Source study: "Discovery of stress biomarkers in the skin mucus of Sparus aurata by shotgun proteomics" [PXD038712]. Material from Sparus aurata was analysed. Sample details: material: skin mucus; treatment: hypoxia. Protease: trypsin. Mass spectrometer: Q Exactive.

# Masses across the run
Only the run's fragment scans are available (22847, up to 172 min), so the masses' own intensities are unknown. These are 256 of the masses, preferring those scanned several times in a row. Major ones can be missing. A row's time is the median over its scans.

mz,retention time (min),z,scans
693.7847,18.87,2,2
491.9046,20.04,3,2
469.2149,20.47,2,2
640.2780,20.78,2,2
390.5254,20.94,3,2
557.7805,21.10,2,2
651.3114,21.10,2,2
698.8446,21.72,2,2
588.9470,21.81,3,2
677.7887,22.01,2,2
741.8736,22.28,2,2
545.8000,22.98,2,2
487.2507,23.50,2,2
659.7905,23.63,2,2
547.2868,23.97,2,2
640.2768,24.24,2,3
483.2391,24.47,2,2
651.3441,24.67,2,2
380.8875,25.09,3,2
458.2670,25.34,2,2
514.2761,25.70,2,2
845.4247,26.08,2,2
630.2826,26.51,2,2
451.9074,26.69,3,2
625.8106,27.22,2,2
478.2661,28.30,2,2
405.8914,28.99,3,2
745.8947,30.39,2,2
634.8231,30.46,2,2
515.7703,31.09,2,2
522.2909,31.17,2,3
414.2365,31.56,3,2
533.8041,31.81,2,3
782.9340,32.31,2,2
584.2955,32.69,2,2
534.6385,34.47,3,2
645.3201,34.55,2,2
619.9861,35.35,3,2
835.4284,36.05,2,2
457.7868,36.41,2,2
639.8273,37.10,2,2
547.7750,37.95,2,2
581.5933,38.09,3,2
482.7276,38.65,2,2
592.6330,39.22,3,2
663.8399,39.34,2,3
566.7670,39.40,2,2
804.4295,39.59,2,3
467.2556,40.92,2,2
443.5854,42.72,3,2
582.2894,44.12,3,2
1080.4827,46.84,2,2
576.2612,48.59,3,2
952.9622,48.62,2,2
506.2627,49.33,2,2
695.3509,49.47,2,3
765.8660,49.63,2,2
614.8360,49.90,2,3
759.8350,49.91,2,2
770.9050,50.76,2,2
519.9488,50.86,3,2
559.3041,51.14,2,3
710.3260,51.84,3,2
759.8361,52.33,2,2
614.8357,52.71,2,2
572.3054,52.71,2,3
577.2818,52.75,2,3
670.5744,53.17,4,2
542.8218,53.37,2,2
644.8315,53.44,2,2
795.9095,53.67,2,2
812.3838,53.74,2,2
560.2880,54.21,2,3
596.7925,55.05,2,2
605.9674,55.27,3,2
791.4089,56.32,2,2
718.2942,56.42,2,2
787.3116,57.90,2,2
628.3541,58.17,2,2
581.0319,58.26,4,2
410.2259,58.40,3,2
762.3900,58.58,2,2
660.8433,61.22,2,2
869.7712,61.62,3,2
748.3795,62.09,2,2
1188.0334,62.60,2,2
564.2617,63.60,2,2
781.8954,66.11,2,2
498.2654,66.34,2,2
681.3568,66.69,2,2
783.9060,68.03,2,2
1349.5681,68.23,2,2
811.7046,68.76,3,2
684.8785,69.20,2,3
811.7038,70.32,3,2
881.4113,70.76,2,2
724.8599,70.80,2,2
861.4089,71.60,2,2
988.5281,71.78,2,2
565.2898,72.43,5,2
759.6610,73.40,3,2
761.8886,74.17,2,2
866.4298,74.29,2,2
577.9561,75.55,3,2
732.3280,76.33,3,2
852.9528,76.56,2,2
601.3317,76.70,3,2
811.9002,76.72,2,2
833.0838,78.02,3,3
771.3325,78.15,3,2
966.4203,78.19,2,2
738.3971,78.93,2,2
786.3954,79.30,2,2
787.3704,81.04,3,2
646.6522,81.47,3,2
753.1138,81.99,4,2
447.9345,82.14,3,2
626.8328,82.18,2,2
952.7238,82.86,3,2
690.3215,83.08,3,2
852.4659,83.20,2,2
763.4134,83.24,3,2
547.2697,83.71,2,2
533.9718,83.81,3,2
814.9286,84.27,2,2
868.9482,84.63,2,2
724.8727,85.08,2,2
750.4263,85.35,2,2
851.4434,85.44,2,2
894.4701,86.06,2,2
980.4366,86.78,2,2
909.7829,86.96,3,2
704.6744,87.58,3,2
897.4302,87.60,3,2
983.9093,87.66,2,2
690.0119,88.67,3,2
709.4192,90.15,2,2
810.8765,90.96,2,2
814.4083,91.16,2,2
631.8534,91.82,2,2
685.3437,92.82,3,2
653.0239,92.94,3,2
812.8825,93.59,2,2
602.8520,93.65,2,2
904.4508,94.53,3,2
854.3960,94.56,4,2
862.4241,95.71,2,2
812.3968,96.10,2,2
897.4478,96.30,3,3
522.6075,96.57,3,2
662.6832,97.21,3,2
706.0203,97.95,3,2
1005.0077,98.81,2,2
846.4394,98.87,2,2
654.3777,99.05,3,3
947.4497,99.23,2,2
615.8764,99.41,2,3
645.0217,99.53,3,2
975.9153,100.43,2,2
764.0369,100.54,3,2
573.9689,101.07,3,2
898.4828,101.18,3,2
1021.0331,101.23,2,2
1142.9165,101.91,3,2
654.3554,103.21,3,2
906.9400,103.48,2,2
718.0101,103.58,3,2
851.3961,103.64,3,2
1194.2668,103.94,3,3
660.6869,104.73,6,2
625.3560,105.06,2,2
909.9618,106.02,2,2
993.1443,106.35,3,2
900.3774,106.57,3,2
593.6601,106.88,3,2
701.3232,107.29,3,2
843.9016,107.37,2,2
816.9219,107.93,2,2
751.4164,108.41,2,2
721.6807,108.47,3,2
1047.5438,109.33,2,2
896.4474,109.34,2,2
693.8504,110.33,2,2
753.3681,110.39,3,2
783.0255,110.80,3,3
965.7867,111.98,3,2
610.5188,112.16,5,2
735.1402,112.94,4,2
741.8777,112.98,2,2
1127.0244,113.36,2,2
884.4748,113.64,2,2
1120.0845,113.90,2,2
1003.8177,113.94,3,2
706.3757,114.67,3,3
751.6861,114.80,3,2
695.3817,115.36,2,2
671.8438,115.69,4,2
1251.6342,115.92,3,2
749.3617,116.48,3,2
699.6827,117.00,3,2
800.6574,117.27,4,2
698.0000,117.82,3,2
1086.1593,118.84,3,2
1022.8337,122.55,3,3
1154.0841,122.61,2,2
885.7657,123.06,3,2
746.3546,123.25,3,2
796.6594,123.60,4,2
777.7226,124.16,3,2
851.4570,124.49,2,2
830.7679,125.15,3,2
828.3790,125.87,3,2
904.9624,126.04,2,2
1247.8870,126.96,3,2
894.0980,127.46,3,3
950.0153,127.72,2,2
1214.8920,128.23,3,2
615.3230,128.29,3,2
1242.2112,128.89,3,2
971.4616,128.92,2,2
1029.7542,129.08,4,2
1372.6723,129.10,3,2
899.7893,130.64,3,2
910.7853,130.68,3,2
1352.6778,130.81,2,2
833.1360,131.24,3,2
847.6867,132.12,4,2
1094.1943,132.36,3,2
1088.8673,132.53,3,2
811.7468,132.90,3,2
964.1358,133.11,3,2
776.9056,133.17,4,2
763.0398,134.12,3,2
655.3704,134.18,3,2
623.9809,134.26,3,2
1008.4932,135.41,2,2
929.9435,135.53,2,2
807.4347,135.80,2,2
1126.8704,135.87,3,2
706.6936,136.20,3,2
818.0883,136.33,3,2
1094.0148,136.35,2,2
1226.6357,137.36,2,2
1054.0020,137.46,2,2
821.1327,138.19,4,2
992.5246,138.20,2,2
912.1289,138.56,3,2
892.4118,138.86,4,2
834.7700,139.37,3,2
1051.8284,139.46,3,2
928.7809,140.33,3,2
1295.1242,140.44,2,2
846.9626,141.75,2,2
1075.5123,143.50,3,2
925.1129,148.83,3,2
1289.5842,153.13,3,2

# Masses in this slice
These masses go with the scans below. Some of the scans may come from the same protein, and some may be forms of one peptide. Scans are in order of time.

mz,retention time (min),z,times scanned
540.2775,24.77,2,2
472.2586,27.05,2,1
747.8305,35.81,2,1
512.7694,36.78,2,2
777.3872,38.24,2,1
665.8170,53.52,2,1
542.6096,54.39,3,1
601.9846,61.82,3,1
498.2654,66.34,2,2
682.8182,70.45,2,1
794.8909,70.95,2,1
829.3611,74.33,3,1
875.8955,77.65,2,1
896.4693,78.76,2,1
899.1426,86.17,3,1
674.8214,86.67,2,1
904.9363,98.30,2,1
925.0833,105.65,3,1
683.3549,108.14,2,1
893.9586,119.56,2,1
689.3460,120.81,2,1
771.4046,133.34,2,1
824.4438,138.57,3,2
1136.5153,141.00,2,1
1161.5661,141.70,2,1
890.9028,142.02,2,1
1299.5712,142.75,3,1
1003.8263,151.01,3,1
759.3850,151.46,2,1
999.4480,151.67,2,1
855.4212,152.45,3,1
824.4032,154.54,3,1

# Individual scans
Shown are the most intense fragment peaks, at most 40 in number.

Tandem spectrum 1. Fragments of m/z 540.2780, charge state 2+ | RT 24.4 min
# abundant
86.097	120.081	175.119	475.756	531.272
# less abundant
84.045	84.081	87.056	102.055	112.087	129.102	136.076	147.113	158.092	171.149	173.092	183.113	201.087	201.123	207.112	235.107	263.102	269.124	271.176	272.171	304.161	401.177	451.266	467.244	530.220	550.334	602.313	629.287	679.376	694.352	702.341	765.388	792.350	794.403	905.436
Shortlist:
1. ERDEVYLR 99%
Peak labels: 84.045 (immonium E-H2O); 86.097 (immonium L/I); 102.055 (a1+); 112.087 (immonium R-NH3); 136.076 (immonium Y); 158.092 (y1-NH3+); 175.119 (y1+); 269.124 (b2-NH3+); 271.176 (y2-NH3+); 401.177 (b3+); 451.266 (y3+); 467.244 (y7-NH3++); 475.756 (y7++); 530.220 (b4+); 531.272 (prec-H2O++); 550.334 (y4+); 629.287 (b5+); 679.376 (y5+); 792.350 (b6+); 794.403 (y6+); 905.436 (b7+)

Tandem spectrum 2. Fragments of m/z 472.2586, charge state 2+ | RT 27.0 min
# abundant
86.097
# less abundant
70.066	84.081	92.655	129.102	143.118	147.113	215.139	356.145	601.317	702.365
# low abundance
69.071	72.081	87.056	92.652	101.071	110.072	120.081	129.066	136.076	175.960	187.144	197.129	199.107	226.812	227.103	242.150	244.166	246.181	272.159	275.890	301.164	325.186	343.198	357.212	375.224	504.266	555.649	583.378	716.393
Shortlist:
1. AGITPEEVK 99%
Peak labels: 70.066 (immonium P); 72.081 (immonium V); 84.081 (immonium K-NH3); 86.097 (immonium L/I); 101.071 (a2+); 129.066 (b2+); 129.102 (y1-H2O+); 147.113 (y1+); 187.144 (int. IT-CO); 197.129 (int. IT-H2O); 199.107 (int. TP); 215.139 (int. IT); 227.103 (int. PE); 242.150 (b3+); 246.181 (y2+); 272.159 (int. GIT); 301.164 (y5++); 325.186 (b4-H2O+); 343.198 (b4+); 356.145 (int. PEE); 357.212 (y3-H2O+); 375.224 (y3+); 504.266 (y4+); 601.317 (y5+); 702.365 (y6+)

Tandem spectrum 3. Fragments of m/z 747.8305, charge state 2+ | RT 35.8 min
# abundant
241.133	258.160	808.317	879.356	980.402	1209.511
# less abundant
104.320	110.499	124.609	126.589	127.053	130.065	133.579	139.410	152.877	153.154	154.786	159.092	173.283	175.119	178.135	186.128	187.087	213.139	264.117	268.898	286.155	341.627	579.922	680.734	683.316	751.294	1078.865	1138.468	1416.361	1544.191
Shortlist:
1. WVAGTTAGGC(+57.02)MNNR 99%
Peak labels: 159.092 (immonium W); 175.119 (y1+); 258.160 (a2+); 286.155 (b2+); 751.294 (y6+); 808.317 (y7+); 879.356 (y8+); 980.402 (y9+); 1138.468 (y11+); 1209.511 (y12+)

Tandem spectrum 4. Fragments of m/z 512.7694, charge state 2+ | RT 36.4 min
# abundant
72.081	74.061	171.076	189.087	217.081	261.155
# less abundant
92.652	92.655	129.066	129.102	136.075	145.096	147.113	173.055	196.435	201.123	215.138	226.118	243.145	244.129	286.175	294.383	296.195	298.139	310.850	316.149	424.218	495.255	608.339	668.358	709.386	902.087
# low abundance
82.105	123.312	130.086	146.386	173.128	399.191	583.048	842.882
Shortlist:
1. TDVTLAYNK 99%
Peak labels: 72.081 (immonium V); 74.061 (a1+); 129.102 (y1-H2O+); 130.086 (y1-NH3+); 136.075 (immonium Y); 147.113 (y1+); 173.128 (int. VT-CO); 189.087 (a2+); 201.123 (int. VT); 215.138 (int. TL); 217.081 (b2+); 243.145 (y2-H2O+); 244.129 (y2-NH3+); 261.155 (y2+); 286.175 (int. TLA); 298.139 (b3-H2O+); 316.149 (b3+); 399.191 (b4-H2O+); 424.218 (y3+); 495.255 (y4+); 608.339 (y5+); 709.386 (y6+)

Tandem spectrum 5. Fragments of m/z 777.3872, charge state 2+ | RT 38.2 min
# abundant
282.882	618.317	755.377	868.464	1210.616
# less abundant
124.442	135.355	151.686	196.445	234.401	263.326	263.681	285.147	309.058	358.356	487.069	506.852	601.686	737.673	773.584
Shortlist:
1. NTQNDLLHSENIR 90%
Peak labels: 618.317 (y5+); 755.377 (y6+); 868.464 (y7+); 1210.616 (y10+)

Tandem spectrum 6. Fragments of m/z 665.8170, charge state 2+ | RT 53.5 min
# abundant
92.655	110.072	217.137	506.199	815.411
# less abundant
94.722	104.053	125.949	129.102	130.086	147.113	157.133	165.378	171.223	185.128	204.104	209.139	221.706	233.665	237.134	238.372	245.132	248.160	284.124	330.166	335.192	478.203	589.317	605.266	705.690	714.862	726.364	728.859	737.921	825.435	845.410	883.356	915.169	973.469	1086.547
Shortlist:
1. GN(-17.03)DVHVYDISTK 70%
2. something else 30%
Peak labels: 110.072 (immonium H); 129.102 (y1-H2O+); 130.086 (y1-NH3+); 147.113 (y1+); 248.160 (y2+); 335.192 (y3+); 478.203 (a5+); 506.199 (b5+); 605.266 (b6+); 726.364 (y6+); 825.435 (y7+); 883.356 (b8+)

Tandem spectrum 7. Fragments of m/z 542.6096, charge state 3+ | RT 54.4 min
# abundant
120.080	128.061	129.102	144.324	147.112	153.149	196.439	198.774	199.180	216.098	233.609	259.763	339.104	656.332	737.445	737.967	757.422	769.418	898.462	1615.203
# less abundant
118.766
Shortlist:
1. SQEQLAAELAEHTAK 90%
Peak labels: 129.102 (y1-H2O+); 147.112 (y1+); 216.098 (b2+); 656.332 (y6+); 769.418 (y7+); 898.462 (y8+)

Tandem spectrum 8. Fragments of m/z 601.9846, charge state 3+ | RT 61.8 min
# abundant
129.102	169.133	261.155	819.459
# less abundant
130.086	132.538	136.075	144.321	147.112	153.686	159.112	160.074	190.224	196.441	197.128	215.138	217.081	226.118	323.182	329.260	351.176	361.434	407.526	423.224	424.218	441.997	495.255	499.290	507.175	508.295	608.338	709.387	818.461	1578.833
Against scan 4, the neutral mass is about 779.41 Da heavier. Recurring here: scan 4's y1+, y2+, y3+, y4+, y5+ and y6+.
Shortlist:
1. GGVHGPFKTDVTLAYNK 90%
Peak labels: 129.102 (y1-H2O+); 130.086 (y1-NH3+); 136.075 (immonium Y); 147.112 (y1+); 261.155 (y2+); 323.182 (a4+); 351.176 (b4+); 424.218 (y3+); 495.255 (y4+); 608.338 (y5+); 709.387 (y6+)

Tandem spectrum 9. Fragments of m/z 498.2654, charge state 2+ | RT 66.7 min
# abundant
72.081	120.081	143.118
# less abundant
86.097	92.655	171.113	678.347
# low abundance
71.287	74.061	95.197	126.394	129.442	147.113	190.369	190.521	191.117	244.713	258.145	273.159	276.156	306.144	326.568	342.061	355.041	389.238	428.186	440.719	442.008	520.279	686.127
Shortlist:
1. VAFGTMLEK 99%
Peak labels: 72.081 (immonium V); 74.061 (immonium T); 86.097 (immonium L/I); 120.081 (immonium F); 143.118 (a2+); 147.113 (y1+); 171.113 (b2+); 258.145 (y2-H2O+); 276.156 (y2+); 306.144 (int. FGT); 389.238 (y3+); 520.279 (y4+); 678.347 (y6+)

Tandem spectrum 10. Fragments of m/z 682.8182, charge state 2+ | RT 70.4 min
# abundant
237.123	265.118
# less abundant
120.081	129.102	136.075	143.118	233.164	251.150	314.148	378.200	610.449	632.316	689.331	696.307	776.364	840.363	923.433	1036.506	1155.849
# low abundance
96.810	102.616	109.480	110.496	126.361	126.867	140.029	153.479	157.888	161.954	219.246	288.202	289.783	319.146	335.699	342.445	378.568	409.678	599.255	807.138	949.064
Shortlist:
1. TYLFSGPNYM(+15.99)R 99%
Peak labels: 120.081 (immonium F); 136.075 (immonium Y); 237.123 (a2+); 265.118 (b2+); 378.200 (b3+); 599.255 (y4+); 632.316 (y5-CH4SO+); 689.331 (y6-CH4SO+); 696.307 (y5+); 776.364 (y7-CH4SO+); 840.363 (y7+); 923.433 (y8-CH4SO+)

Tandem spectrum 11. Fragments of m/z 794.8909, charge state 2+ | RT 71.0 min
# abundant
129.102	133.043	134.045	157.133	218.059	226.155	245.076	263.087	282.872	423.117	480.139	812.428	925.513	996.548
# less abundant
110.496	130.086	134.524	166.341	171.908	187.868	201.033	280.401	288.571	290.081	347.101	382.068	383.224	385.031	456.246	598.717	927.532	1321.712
Shortlist:
1. AIPKPVTSAMIGC(+57.02)ED 90%
Peak labels: 133.043 (immonium C(cam)); 134.045 (y1+); 157.133 (a2+); 245.076 (y2-H2O+); 263.087 (y2+); 347.101 (int. GC(+57.02)E); 423.117 (y3+); 456.246 (int. PVTSA); 480.139 (y4+); 996.548 (b10+)

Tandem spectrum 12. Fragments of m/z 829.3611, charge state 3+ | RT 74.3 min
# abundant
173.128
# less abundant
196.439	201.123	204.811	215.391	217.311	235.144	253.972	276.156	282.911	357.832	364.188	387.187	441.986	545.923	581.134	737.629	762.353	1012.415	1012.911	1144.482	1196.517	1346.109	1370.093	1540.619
Shortlist:
1. SLYVAEFHSSGGDC(+57.02)DVEEVEEK 60%
2. something else 40%
Peak labels: 173.128 (a2+); 201.123 (b2+); 276.156 (y2+); 364.188 (b3+); 387.187 (y3-H2O+); 762.353 (y6+); 1012.415 (y18++); 1012.911 (y18++ 13C)

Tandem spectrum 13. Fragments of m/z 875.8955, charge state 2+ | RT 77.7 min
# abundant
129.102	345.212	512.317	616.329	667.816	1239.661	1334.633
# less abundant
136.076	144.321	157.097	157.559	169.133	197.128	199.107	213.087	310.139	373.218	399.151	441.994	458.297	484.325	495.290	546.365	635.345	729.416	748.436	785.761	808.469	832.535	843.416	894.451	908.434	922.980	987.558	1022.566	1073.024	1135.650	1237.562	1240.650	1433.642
Shortlist:
1. EGETPPDMSAYDLPTK 90%
Peak labels: 129.102 (y1-H2O+); 136.076 (immonium Y); 310.139 (int. PPD); 345.212 (y3+); 399.151 (b4-H2O+); 458.297 (y4+); 667.816 (y12++); 894.451 (y8+); 1237.562 (y11+); 1334.633 (y12+)
Looks chimeric with: KGVNLPGAAVDLPAVSDK (2+), giving 512.317 (b5+); 616.329 (y6+); 729.416 (y7+); 808.469 (b9+); 1022.566 (b11+); 1135.650 (b12+); 1239.661 (y13+)

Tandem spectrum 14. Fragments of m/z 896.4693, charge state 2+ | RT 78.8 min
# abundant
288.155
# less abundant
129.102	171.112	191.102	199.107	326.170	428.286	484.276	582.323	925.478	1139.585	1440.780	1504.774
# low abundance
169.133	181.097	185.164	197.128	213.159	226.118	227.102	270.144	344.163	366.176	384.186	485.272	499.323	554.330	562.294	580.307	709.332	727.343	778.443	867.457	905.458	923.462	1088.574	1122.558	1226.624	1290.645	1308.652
Shortlist:
1. GAKPEVPVM(+15.99)PQGTPVPTA 90%
Peak labels: 169.133 (int. VP-CO); 171.112 (int. TP-CO); 181.097 (int. TP-H2O); 191.102 (y2+); 197.128 (int. VP); 199.107 (int. TP); 226.118 (int. PQ); 227.102 (int. PE); 270.144 (y3-H2O+); 288.155 (y3+); 326.170 (int. PEV); 344.163 (int. PVM(+15.99)); 384.186 (int. PQGT); 484.276 (y5+); 554.330 (a6+); 580.307 (int. PQGTPV); 582.323 (b6+); 778.443 (b8+); 867.457 (y9+); 925.478 (b9+); 1290.645 (b13-H2O+); 1308.652 (b13+); 1440.780 (b15-CH4SO+); 1504.774 (b15+)

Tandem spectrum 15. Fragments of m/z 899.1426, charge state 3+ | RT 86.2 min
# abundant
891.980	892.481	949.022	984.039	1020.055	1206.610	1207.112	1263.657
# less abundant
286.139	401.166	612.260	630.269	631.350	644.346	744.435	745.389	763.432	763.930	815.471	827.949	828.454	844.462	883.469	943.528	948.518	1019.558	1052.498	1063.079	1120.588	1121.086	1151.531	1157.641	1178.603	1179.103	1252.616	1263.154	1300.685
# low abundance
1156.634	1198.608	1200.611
Shortlist:
1. VALGDDSAAIQENRVGGVQALGGTGALR 99%
Peak labels: 286.139 (int. LGD); 401.166 (int. LGDD); 631.350 (y7+); 744.435 (y8+); 763.432 (y16++); 763.930 (y16++ 13C); 815.471 (y9+); 827.949 (y17++); 828.454 (y17++ 13C); 883.469 (y18-NH3++); 891.980 (y18++); 892.481 (y18++ 13C); 943.528 (y10+); 948.518 (y19++); 949.022 (y19++ 13C); 984.039 (y20++); 1019.558 (y21++); 1020.055 (y21++ 13C); 1063.079 (y22++); 1120.588 (y23++); 1121.086 (y23++ 13C); 1156.634 (y13+); 1206.610 (y25++); 1207.112 (y25++ 13C); 1263.154 (y26++)

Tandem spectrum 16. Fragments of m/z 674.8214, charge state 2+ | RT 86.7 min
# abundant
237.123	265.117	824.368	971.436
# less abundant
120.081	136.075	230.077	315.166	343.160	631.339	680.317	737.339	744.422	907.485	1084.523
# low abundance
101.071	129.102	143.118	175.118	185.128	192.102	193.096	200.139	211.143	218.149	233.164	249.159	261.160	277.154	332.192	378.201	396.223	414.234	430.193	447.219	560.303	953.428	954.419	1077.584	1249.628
Compared with scan 10, the neutral mass is about 15.99 Da lighter. The peaks in common include scan 10's b2+ and b3+. Shifted by that mass: scan 10's y5+ to 680.317, y7+ to 824.368.
Shortlist:
1. TYLFSGPNYMR 99%
Peak labels: 120.081 (immonium F); 136.075 (immonium Y); 175.118 (y1+); 233.164 (int. LF-CO); 237.123 (a2+); 249.159 (int. YL-CO); 261.160 (int. LF); 265.117 (b2+); 277.154 (int. YL); 378.201 (b3+); 680.317 (y5+); 737.339 (y6+); 824.368 (y7+); 953.428 (y8-H2O+); 954.419 (y8-NH3+); 971.436 (y8+); 1084.523 (y9+)

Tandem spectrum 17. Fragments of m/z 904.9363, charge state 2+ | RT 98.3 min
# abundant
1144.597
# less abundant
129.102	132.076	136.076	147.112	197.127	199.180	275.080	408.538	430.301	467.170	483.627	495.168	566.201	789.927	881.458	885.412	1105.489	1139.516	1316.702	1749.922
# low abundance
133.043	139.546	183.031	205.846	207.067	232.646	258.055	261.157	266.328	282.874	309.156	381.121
Shortlist:
1. NC(+57.02)GYAVPTQC(+57.02)IDGILK 90%
Peak labels: 129.102 (y1-H2O+); 133.043 (immonium C(cam)); 136.076 (immonium Y); 147.112 (y1+); 197.127 (int. VP); 258.055 (b2-NH3+); 275.080 (b2+); 381.121 (int. C(+57.02)GY); 430.301 (y4+); 467.170 (a4+); 495.168 (b4+); 566.201 (b5+); 1144.597 (y10+)

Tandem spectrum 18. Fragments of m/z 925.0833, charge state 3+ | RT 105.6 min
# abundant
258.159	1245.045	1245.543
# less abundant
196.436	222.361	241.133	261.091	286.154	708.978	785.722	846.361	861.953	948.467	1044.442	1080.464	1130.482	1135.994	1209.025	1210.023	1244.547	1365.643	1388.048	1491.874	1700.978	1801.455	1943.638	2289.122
Shortlist:
1. WVAGTTAGGC(+57.02)MNNRDSFWTNPQFR 60%
2. something else 40%
Peak labels: 258.159 (a2+); 286.154 (b2+); 948.467 (y7+); 1209.025 (y21++); 1244.547 (y22++); 1245.045 (y22++ 13C); 1245.543 (y22++ 13C2)

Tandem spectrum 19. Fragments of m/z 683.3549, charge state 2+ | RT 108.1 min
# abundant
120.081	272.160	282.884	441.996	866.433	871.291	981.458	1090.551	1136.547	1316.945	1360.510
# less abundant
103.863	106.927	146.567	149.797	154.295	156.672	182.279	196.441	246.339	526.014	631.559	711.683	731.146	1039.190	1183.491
Shortlist:
1. SALLDSFTNLER 90%
Peak labels: 120.081 (immonium F); 272.160 (b3+); 866.433 (y7+); 981.458 (y8+)

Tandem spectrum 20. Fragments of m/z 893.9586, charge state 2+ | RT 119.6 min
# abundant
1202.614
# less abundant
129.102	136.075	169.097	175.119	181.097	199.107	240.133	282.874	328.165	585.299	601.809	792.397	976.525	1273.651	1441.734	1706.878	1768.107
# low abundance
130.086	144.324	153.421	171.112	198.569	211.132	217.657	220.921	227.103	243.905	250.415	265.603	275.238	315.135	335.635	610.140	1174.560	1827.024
Shortlist:
1. PTFPAAPEALGFNELGR 90%
Peak labels: 169.097 (int. PA); 171.112 (a2+); 175.119 (y1+); 181.097 (b2-H2O+); 199.107 (b2+); 227.103 (int. PE); 240.133 (int. PAA); 328.165 (b3-H2O+); 585.299 (b6+); 601.809 (y11++); 792.397 (y7+); 976.525 (y9+); 1202.614 (y11+); 1273.651 (y12+); 1441.734 (y14+)

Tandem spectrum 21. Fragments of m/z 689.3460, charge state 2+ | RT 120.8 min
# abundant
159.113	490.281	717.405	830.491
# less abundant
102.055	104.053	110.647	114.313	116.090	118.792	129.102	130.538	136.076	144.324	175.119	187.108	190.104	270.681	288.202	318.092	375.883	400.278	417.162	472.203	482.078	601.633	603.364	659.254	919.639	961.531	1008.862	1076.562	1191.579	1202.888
Shortlist:
1. VSDDMLNLMALR 99%
Peak labels: 104.053 (immonium M); 159.113 (a2+); 175.119 (y1+); 187.108 (b2+); 288.202 (y2+); 318.092 (int. SDD); 417.162 (b4+); 490.281 (y4+); 603.364 (y5+); 717.405 (y6+); 830.491 (y7+); 961.531 (y8+); 1076.562 (y9+); 1191.579 (y10+)

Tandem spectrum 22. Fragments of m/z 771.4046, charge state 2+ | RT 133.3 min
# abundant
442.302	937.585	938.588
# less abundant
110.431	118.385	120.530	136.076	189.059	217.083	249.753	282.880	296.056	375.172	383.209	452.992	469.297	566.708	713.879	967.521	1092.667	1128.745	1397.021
Shortlist:
1. TDDC(+57.02)LPWVLPVVK 90%
Peak labels: 217.083 (b2+); 383.209 (int. PWV); 442.302 (y4+); 469.297 (y8++); 937.585 (y8+); 938.588 (y8+ 13C)

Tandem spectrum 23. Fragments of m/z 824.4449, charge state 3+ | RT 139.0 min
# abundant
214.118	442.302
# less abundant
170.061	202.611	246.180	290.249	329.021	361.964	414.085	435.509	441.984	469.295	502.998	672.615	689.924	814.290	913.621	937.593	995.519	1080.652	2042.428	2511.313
Compared with scan 22, this peptide measures about 929.52 Da heavier. Shared peaks include scan 22's y4+, y8+ and y8++.
Shortlist:
1. VNLGVGAYRTDDC(+57.02)LPWVLPVVK 60%
2. something else 40%
Peak labels: 214.118 (b2+); 246.180 (y2+); 442.302 (y4+); 469.295 (y8++); 937.593 (y8+)

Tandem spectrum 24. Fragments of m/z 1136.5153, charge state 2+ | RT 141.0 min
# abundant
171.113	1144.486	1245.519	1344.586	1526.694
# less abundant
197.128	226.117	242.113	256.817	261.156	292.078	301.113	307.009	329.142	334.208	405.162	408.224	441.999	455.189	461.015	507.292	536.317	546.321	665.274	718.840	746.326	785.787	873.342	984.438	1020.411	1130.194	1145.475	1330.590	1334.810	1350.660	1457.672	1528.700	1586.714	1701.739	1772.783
Shortlist:
1. TSAGNSLDPVWDDEMFVFNK 90%
Peak labels: 242.113 (b3-H2O+); 261.156 (y2+); 408.224 (y3+); 507.292 (y4+); 746.326 (b8+); 1144.486 (y9+); 1330.590 (y10+); 1526.694 (y12+)

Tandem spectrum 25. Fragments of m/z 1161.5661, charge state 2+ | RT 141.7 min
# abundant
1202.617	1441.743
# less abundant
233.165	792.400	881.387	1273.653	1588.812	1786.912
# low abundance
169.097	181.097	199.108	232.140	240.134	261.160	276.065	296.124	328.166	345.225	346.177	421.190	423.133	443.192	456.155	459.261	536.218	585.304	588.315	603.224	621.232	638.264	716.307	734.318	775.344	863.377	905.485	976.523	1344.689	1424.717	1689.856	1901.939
Relative to scan 20, the neutral mass is about 535.21 Da heavier. Shared peaks include scan 20's y7+, y9+, y11+, y12+ and y14+. Moved by the same mass: scan 20's b2+ to 734.318 (b6+ here).
Shortlist:
1. LFC(+57.02)DPTFPAAPEALGFNELGR 99%
Peak labels: 169.097 (int. PA); 181.097 (int. PT-H2O); 199.108 (int. PT); 232.140 (y2+); 233.165 (a2+); 240.134 (int. PAA); 261.160 (b2+); 276.065 (int. C(+57.02)D); 328.166 (int. PTF-H2O); 345.225 (y3+); 346.177 (int. PTF); 421.190 (b3+); 423.133 (int. FC(+57.02)D); 536.218 (b4+); 585.304 (int. PTFPAA); 588.315 (y5+); 716.307 (b6-H2O+); 734.318 (b6+); 792.400 (y7+); 863.377 (b7-H2O+); 881.387 (b7+); 905.485 (y8+); 976.523 (y9+); 1202.617 (y11+); 1273.653 (y12+); 1344.689 (y13+); 1424.717 (y14-NH3+); 1441.743 (y14+); 1588.812 (y15+); 1689.856 (y16+); 1786.912 (y17+); 1901.939 (y18+)

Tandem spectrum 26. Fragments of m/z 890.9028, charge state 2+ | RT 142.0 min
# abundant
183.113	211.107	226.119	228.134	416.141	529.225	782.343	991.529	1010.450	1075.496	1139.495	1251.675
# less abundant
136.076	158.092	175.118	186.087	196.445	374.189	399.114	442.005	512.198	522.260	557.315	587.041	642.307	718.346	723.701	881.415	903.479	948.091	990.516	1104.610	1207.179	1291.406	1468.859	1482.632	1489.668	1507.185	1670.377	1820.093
Shortlist:
1. INADDIEEVMEM(+15.99)LDK 98%
Peak labels: 211.107 (b2-NH3+); 228.134 (b2+); 416.141 (int. NADD); 512.198 (b5-NH3+); 522.260 (y4+); 529.225 (b5+); 642.307 (b6+); 718.346 (y6-CH4SO+); 782.343 (y6+); 881.415 (y7+); 1010.450 (y8+); 1075.496 (y9-CH4SO+); 1139.495 (y9+); 1482.632 (y12+); 1489.668 (y13-CH4SO+)

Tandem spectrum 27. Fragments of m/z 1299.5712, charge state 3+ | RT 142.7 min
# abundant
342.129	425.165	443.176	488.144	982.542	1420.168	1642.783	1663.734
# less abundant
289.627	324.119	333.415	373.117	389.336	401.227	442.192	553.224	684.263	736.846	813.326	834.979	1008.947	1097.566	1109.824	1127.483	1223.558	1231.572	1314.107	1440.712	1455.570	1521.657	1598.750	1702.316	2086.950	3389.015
Shortlist:
1. (-17.03)-QTETQPC(+57.02)DDPVQAELDDETVSDEDVDAGFRGLFSK 90%
Peak labels: 324.119 (b3-H2O+); 342.129 (b3+); 373.117 (int. PC(+57.02)D); 425.165 (b4-H2O+); 443.176 (b4+); 488.144 (int. PC(+57.02)DD); 553.224 (b5-H2O+); 684.263 (int. PC(+57.02)DDPV); 982.542 (y9+); 1097.566 (y10+); 1420.168 (y26++); 1440.712 (y13+); 1642.783 (y15+); 1663.734 (y30++); 2086.950 (y19+)

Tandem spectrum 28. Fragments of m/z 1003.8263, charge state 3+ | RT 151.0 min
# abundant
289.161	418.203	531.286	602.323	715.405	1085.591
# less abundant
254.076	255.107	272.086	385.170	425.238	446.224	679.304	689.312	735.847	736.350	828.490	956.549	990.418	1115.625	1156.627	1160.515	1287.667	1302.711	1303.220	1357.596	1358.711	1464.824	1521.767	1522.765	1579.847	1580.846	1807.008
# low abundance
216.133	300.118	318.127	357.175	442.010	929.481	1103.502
Shortlist:
1. (+42.01)-STSKPNMSDLGQSLYAMAEQLIALENR 99%
Peak labels: 216.133 (int. SK); 289.161 (y2+); 300.118 (b3-H2O+); 318.127 (b3+); 357.175 (int. LEN); 418.203 (y3+); 446.224 (b4+); 531.286 (y4+); 602.323 (y5+); 679.304 (b13-H2O++); 715.405 (y6+); 735.847 (b14-H2O++); 828.490 (y7+); 956.549 (y8+); 990.418 (b9+); 1085.591 (y9+); 1103.502 (b10+); 1156.627 (y10+); 1160.515 (b11+); 1287.667 (y11+); 1357.596 (b13-H2O+); 1358.711 (y12+); 1521.767 (y13+); 1522.765 (y13+ 13C)

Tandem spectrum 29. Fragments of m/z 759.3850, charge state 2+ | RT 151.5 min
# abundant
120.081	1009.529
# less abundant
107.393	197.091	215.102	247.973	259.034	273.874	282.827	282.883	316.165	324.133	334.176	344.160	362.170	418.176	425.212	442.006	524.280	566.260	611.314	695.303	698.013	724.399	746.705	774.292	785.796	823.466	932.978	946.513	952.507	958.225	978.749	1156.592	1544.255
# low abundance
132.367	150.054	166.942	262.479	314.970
Shortlist:
1. (+42.01)-ATFFGEVLSVYSR 99%
Peak labels: 120.081 (immonium F); 197.091 (b2-H2O+); 215.102 (b2+); 334.176 (a3+); 344.160 (b3-H2O+); 362.170 (b3+); 425.212 (y3+); 524.280 (y4+); 566.260 (b5+); 611.314 (y5+); 695.303 (b6+); 724.399 (y6+); 823.466 (y7+); 952.507 (y8+); 1009.529 (y9+); 1156.592 (y10+)

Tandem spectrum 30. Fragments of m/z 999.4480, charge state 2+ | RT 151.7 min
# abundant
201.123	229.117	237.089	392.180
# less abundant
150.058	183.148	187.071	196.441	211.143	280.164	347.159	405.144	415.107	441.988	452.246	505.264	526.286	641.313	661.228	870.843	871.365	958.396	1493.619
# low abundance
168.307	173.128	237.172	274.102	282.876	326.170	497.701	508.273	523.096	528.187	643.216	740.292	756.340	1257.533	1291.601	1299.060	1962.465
Shortlist:
1. DLYLPLSLDDDDSLGESM 90%
Peak labels: 150.058 (y1+); 183.148 (int. LP-CO); 187.071 (int. GE); 201.123 (a2+); 211.143 (int. LP); 229.117 (b2+); 237.089 (y2+); 274.102 (int. GES); 392.180 (b3+); 405.144 (y4-H2O+); 505.264 (b4+); 526.286 (int. PLSLD); 641.313 (int. PLSLDD); 1493.619 (y14+)

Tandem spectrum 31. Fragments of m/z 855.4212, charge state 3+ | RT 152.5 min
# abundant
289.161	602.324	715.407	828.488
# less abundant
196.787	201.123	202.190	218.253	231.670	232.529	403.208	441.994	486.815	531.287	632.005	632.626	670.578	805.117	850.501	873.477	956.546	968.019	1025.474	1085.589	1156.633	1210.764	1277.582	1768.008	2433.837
Compared with scan 28, the neutral mass is about 445.22 Da lighter. Recurring here: that scan's y2+, y4+, y5+, y6+, y7+, y8+, y9+ and y10+.
Shortlist:
1. PNMSDLGQSLYAMAEQLIALENR 90%
Peak labels: 201.123 (int. SL); 289.161 (y2+); 531.287 (y4+); 602.324 (y5+); 715.407 (y6+); 828.488 (y7+); 956.546 (y8+); 1025.474 (b10-H2O+); 1085.589 (y9+); 1156.633 (y10+); 1277.582 (b12+)

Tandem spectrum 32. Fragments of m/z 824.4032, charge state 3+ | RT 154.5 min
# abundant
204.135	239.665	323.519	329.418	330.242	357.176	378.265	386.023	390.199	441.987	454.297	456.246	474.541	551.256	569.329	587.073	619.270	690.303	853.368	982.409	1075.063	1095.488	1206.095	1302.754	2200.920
Shortlist:
1. LDQVITTMVDIFLEYANDGEGK 90%
Peak labels: 204.135 (y2+); 357.176 (b3+); 390.199 (y4+); 456.246 (b4+); 569.329 (b5+); 619.270 (y6+); 690.303 (y7+); 853.368 (y8+); 982.409 (y9+); 1095.488 (y10+)

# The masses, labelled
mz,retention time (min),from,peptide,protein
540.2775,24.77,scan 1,ERDEVYLR,Complement C1q-like protein 4 (A0A671VUY3)
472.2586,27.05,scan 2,AGITPEEVK,ACAT1
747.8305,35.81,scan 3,WVAGTTAGGC(+57.02)MNNR,Zgc:136872 (A0A671WTC6)
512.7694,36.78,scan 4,TDVTLAYNK,Complement C1q-like protein 4 (A0A671VUY3)
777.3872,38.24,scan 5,NTQNDLLHSENIR,EZR
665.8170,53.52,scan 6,GN(-17.03)DVHVYDISTK (uncertain),"hpxb, if the peptide is right"
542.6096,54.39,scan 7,SQEQLAAELAEHTAK,EZR
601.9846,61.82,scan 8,GGVHGPFKTDVTLAYNK,Complement C1q-like protein 4 (A0A671VUY3)
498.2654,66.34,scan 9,VAFGTMLEK,Complement C1q-like protein 4 (A0A671VUY3)
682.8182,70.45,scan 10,TYLFSGPNYM(+15.99)R,hpxb
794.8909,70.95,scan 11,AIPKPVTSAMIGC(+57.02)ED,hpxb
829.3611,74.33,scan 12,SLYVAEFHSSGGDC(+57.02)DVEEVEEK (uncertain),"RNA helicase (A0A671Z2Y9), if the peptide is right"
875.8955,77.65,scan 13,EGETPPDMSAYDLPTK,itih3b.2
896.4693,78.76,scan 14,GAKPEVPVM(+15.99)PQGTPVPTA,rps3
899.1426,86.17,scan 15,VALGDDSAAIQENRVGGVQALGGTGALR,GOT1
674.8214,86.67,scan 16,TYLFSGPNYMR,hpxb
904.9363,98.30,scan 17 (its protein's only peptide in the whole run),NC(+57.02)GYAVPTQC(+57.02)IDGILK,APOH (rests on one peptide)
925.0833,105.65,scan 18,WVAGTTAGGC(+57.02)MNNRDSFWTNPQFR (uncertain),"Zgc:136872 (A0A671WTC6), if the peptide is right"
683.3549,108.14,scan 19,SALLDSFTNLER,ABI2
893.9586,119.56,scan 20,PTFPAAPEALGFNELGR,calpain-2 (U5YQL7)
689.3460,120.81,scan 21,VSDDMLNLMALR,Zgc:136872 (A0A671WTC6)
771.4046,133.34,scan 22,TDDC(+57.02)LPWVLPVVK,GOT1
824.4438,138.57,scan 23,VNLGVGAYRTDDC(+57.02)LPWVLPVVK (uncertain),"GOT1, if the peptide is right"
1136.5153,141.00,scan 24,TSAGNSLDPVWDDEMFVFNK,PLCB3
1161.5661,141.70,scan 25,LFC(+57.02)DPTFPAAPEALGFNELGR,calpain-2 (U5YQL7)
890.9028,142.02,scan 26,INADDIEEVMEM(+15.99)LDK,s100w
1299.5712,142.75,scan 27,(-17.03)-QTETQPC(+57.02)DDPVQAELDDETVSDEDVDAGFRGLFSK,calpain-2 (U5YQL7)
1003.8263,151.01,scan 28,(+42.01)-STSKPNMSDLGQSLYAMAEQLIALENR,Complement C1q-like protein 4 (A0A671VUY3)
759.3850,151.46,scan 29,(+42.01)-ATFFGEVLSVYSR,psmg1
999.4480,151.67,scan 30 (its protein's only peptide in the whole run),DLYLPLSLDDDDSLGESM,dcx (rests on one peptide)
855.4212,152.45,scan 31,PNMSDLGQSLYAMAEQLIALENR,Complement C1q-like protein 4 (A0A671VUY3)
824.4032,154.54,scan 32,LDQVITTMVDIFLEYANDGEGK,s100w

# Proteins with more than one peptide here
- Scans 1, 4, 8, 9, 28 and 31: 6 peptides of Complement C1q-like protein 4 (LOC115589657, A0A671VUY3). These scans cover residues 2-28, 39-64 and 138-145 of its 170 residues.
- Scans 3 and 21: 2 peptides of Zgc:136872 (LOC115565930, A0A671WTC6). These scans cover residues 364-377 and 556-567 of its 628 residues. Scan 18 may belong here too.
- Scans 5 and 7: 2 peptides of Ezrin b (EZR, A0A671VIE1). These scans cover residues 486-500 and 619-631 of its 658 residues.
- Scans 10, 11 and 16: 2 peptides of Hemopexin (hpxb, A0A671UBA2). These scans cover residues 262-272 and 421-435 of its 435 residues. Scan 6 may belong here too.
- Scans 15 and 22: 2 peptides of Aspartate aminotransferase (GOT1, A0A671WT87). These scans cover residues 44-56 and 88-115 of its 414 residues. Scan 23 may belong here too.
- Scans 20, 25 and 27: 3 peptides of calpain-2 (U5YQL7). These scans cover residues 45-65 and 503-537 of its 697 residues.
- Scans 26 and 32: 2 peptides of Protein S100-A5-like (s100w, A0A671WB74). These scans cover residues 4-25 and 51-65 of its 110 residues.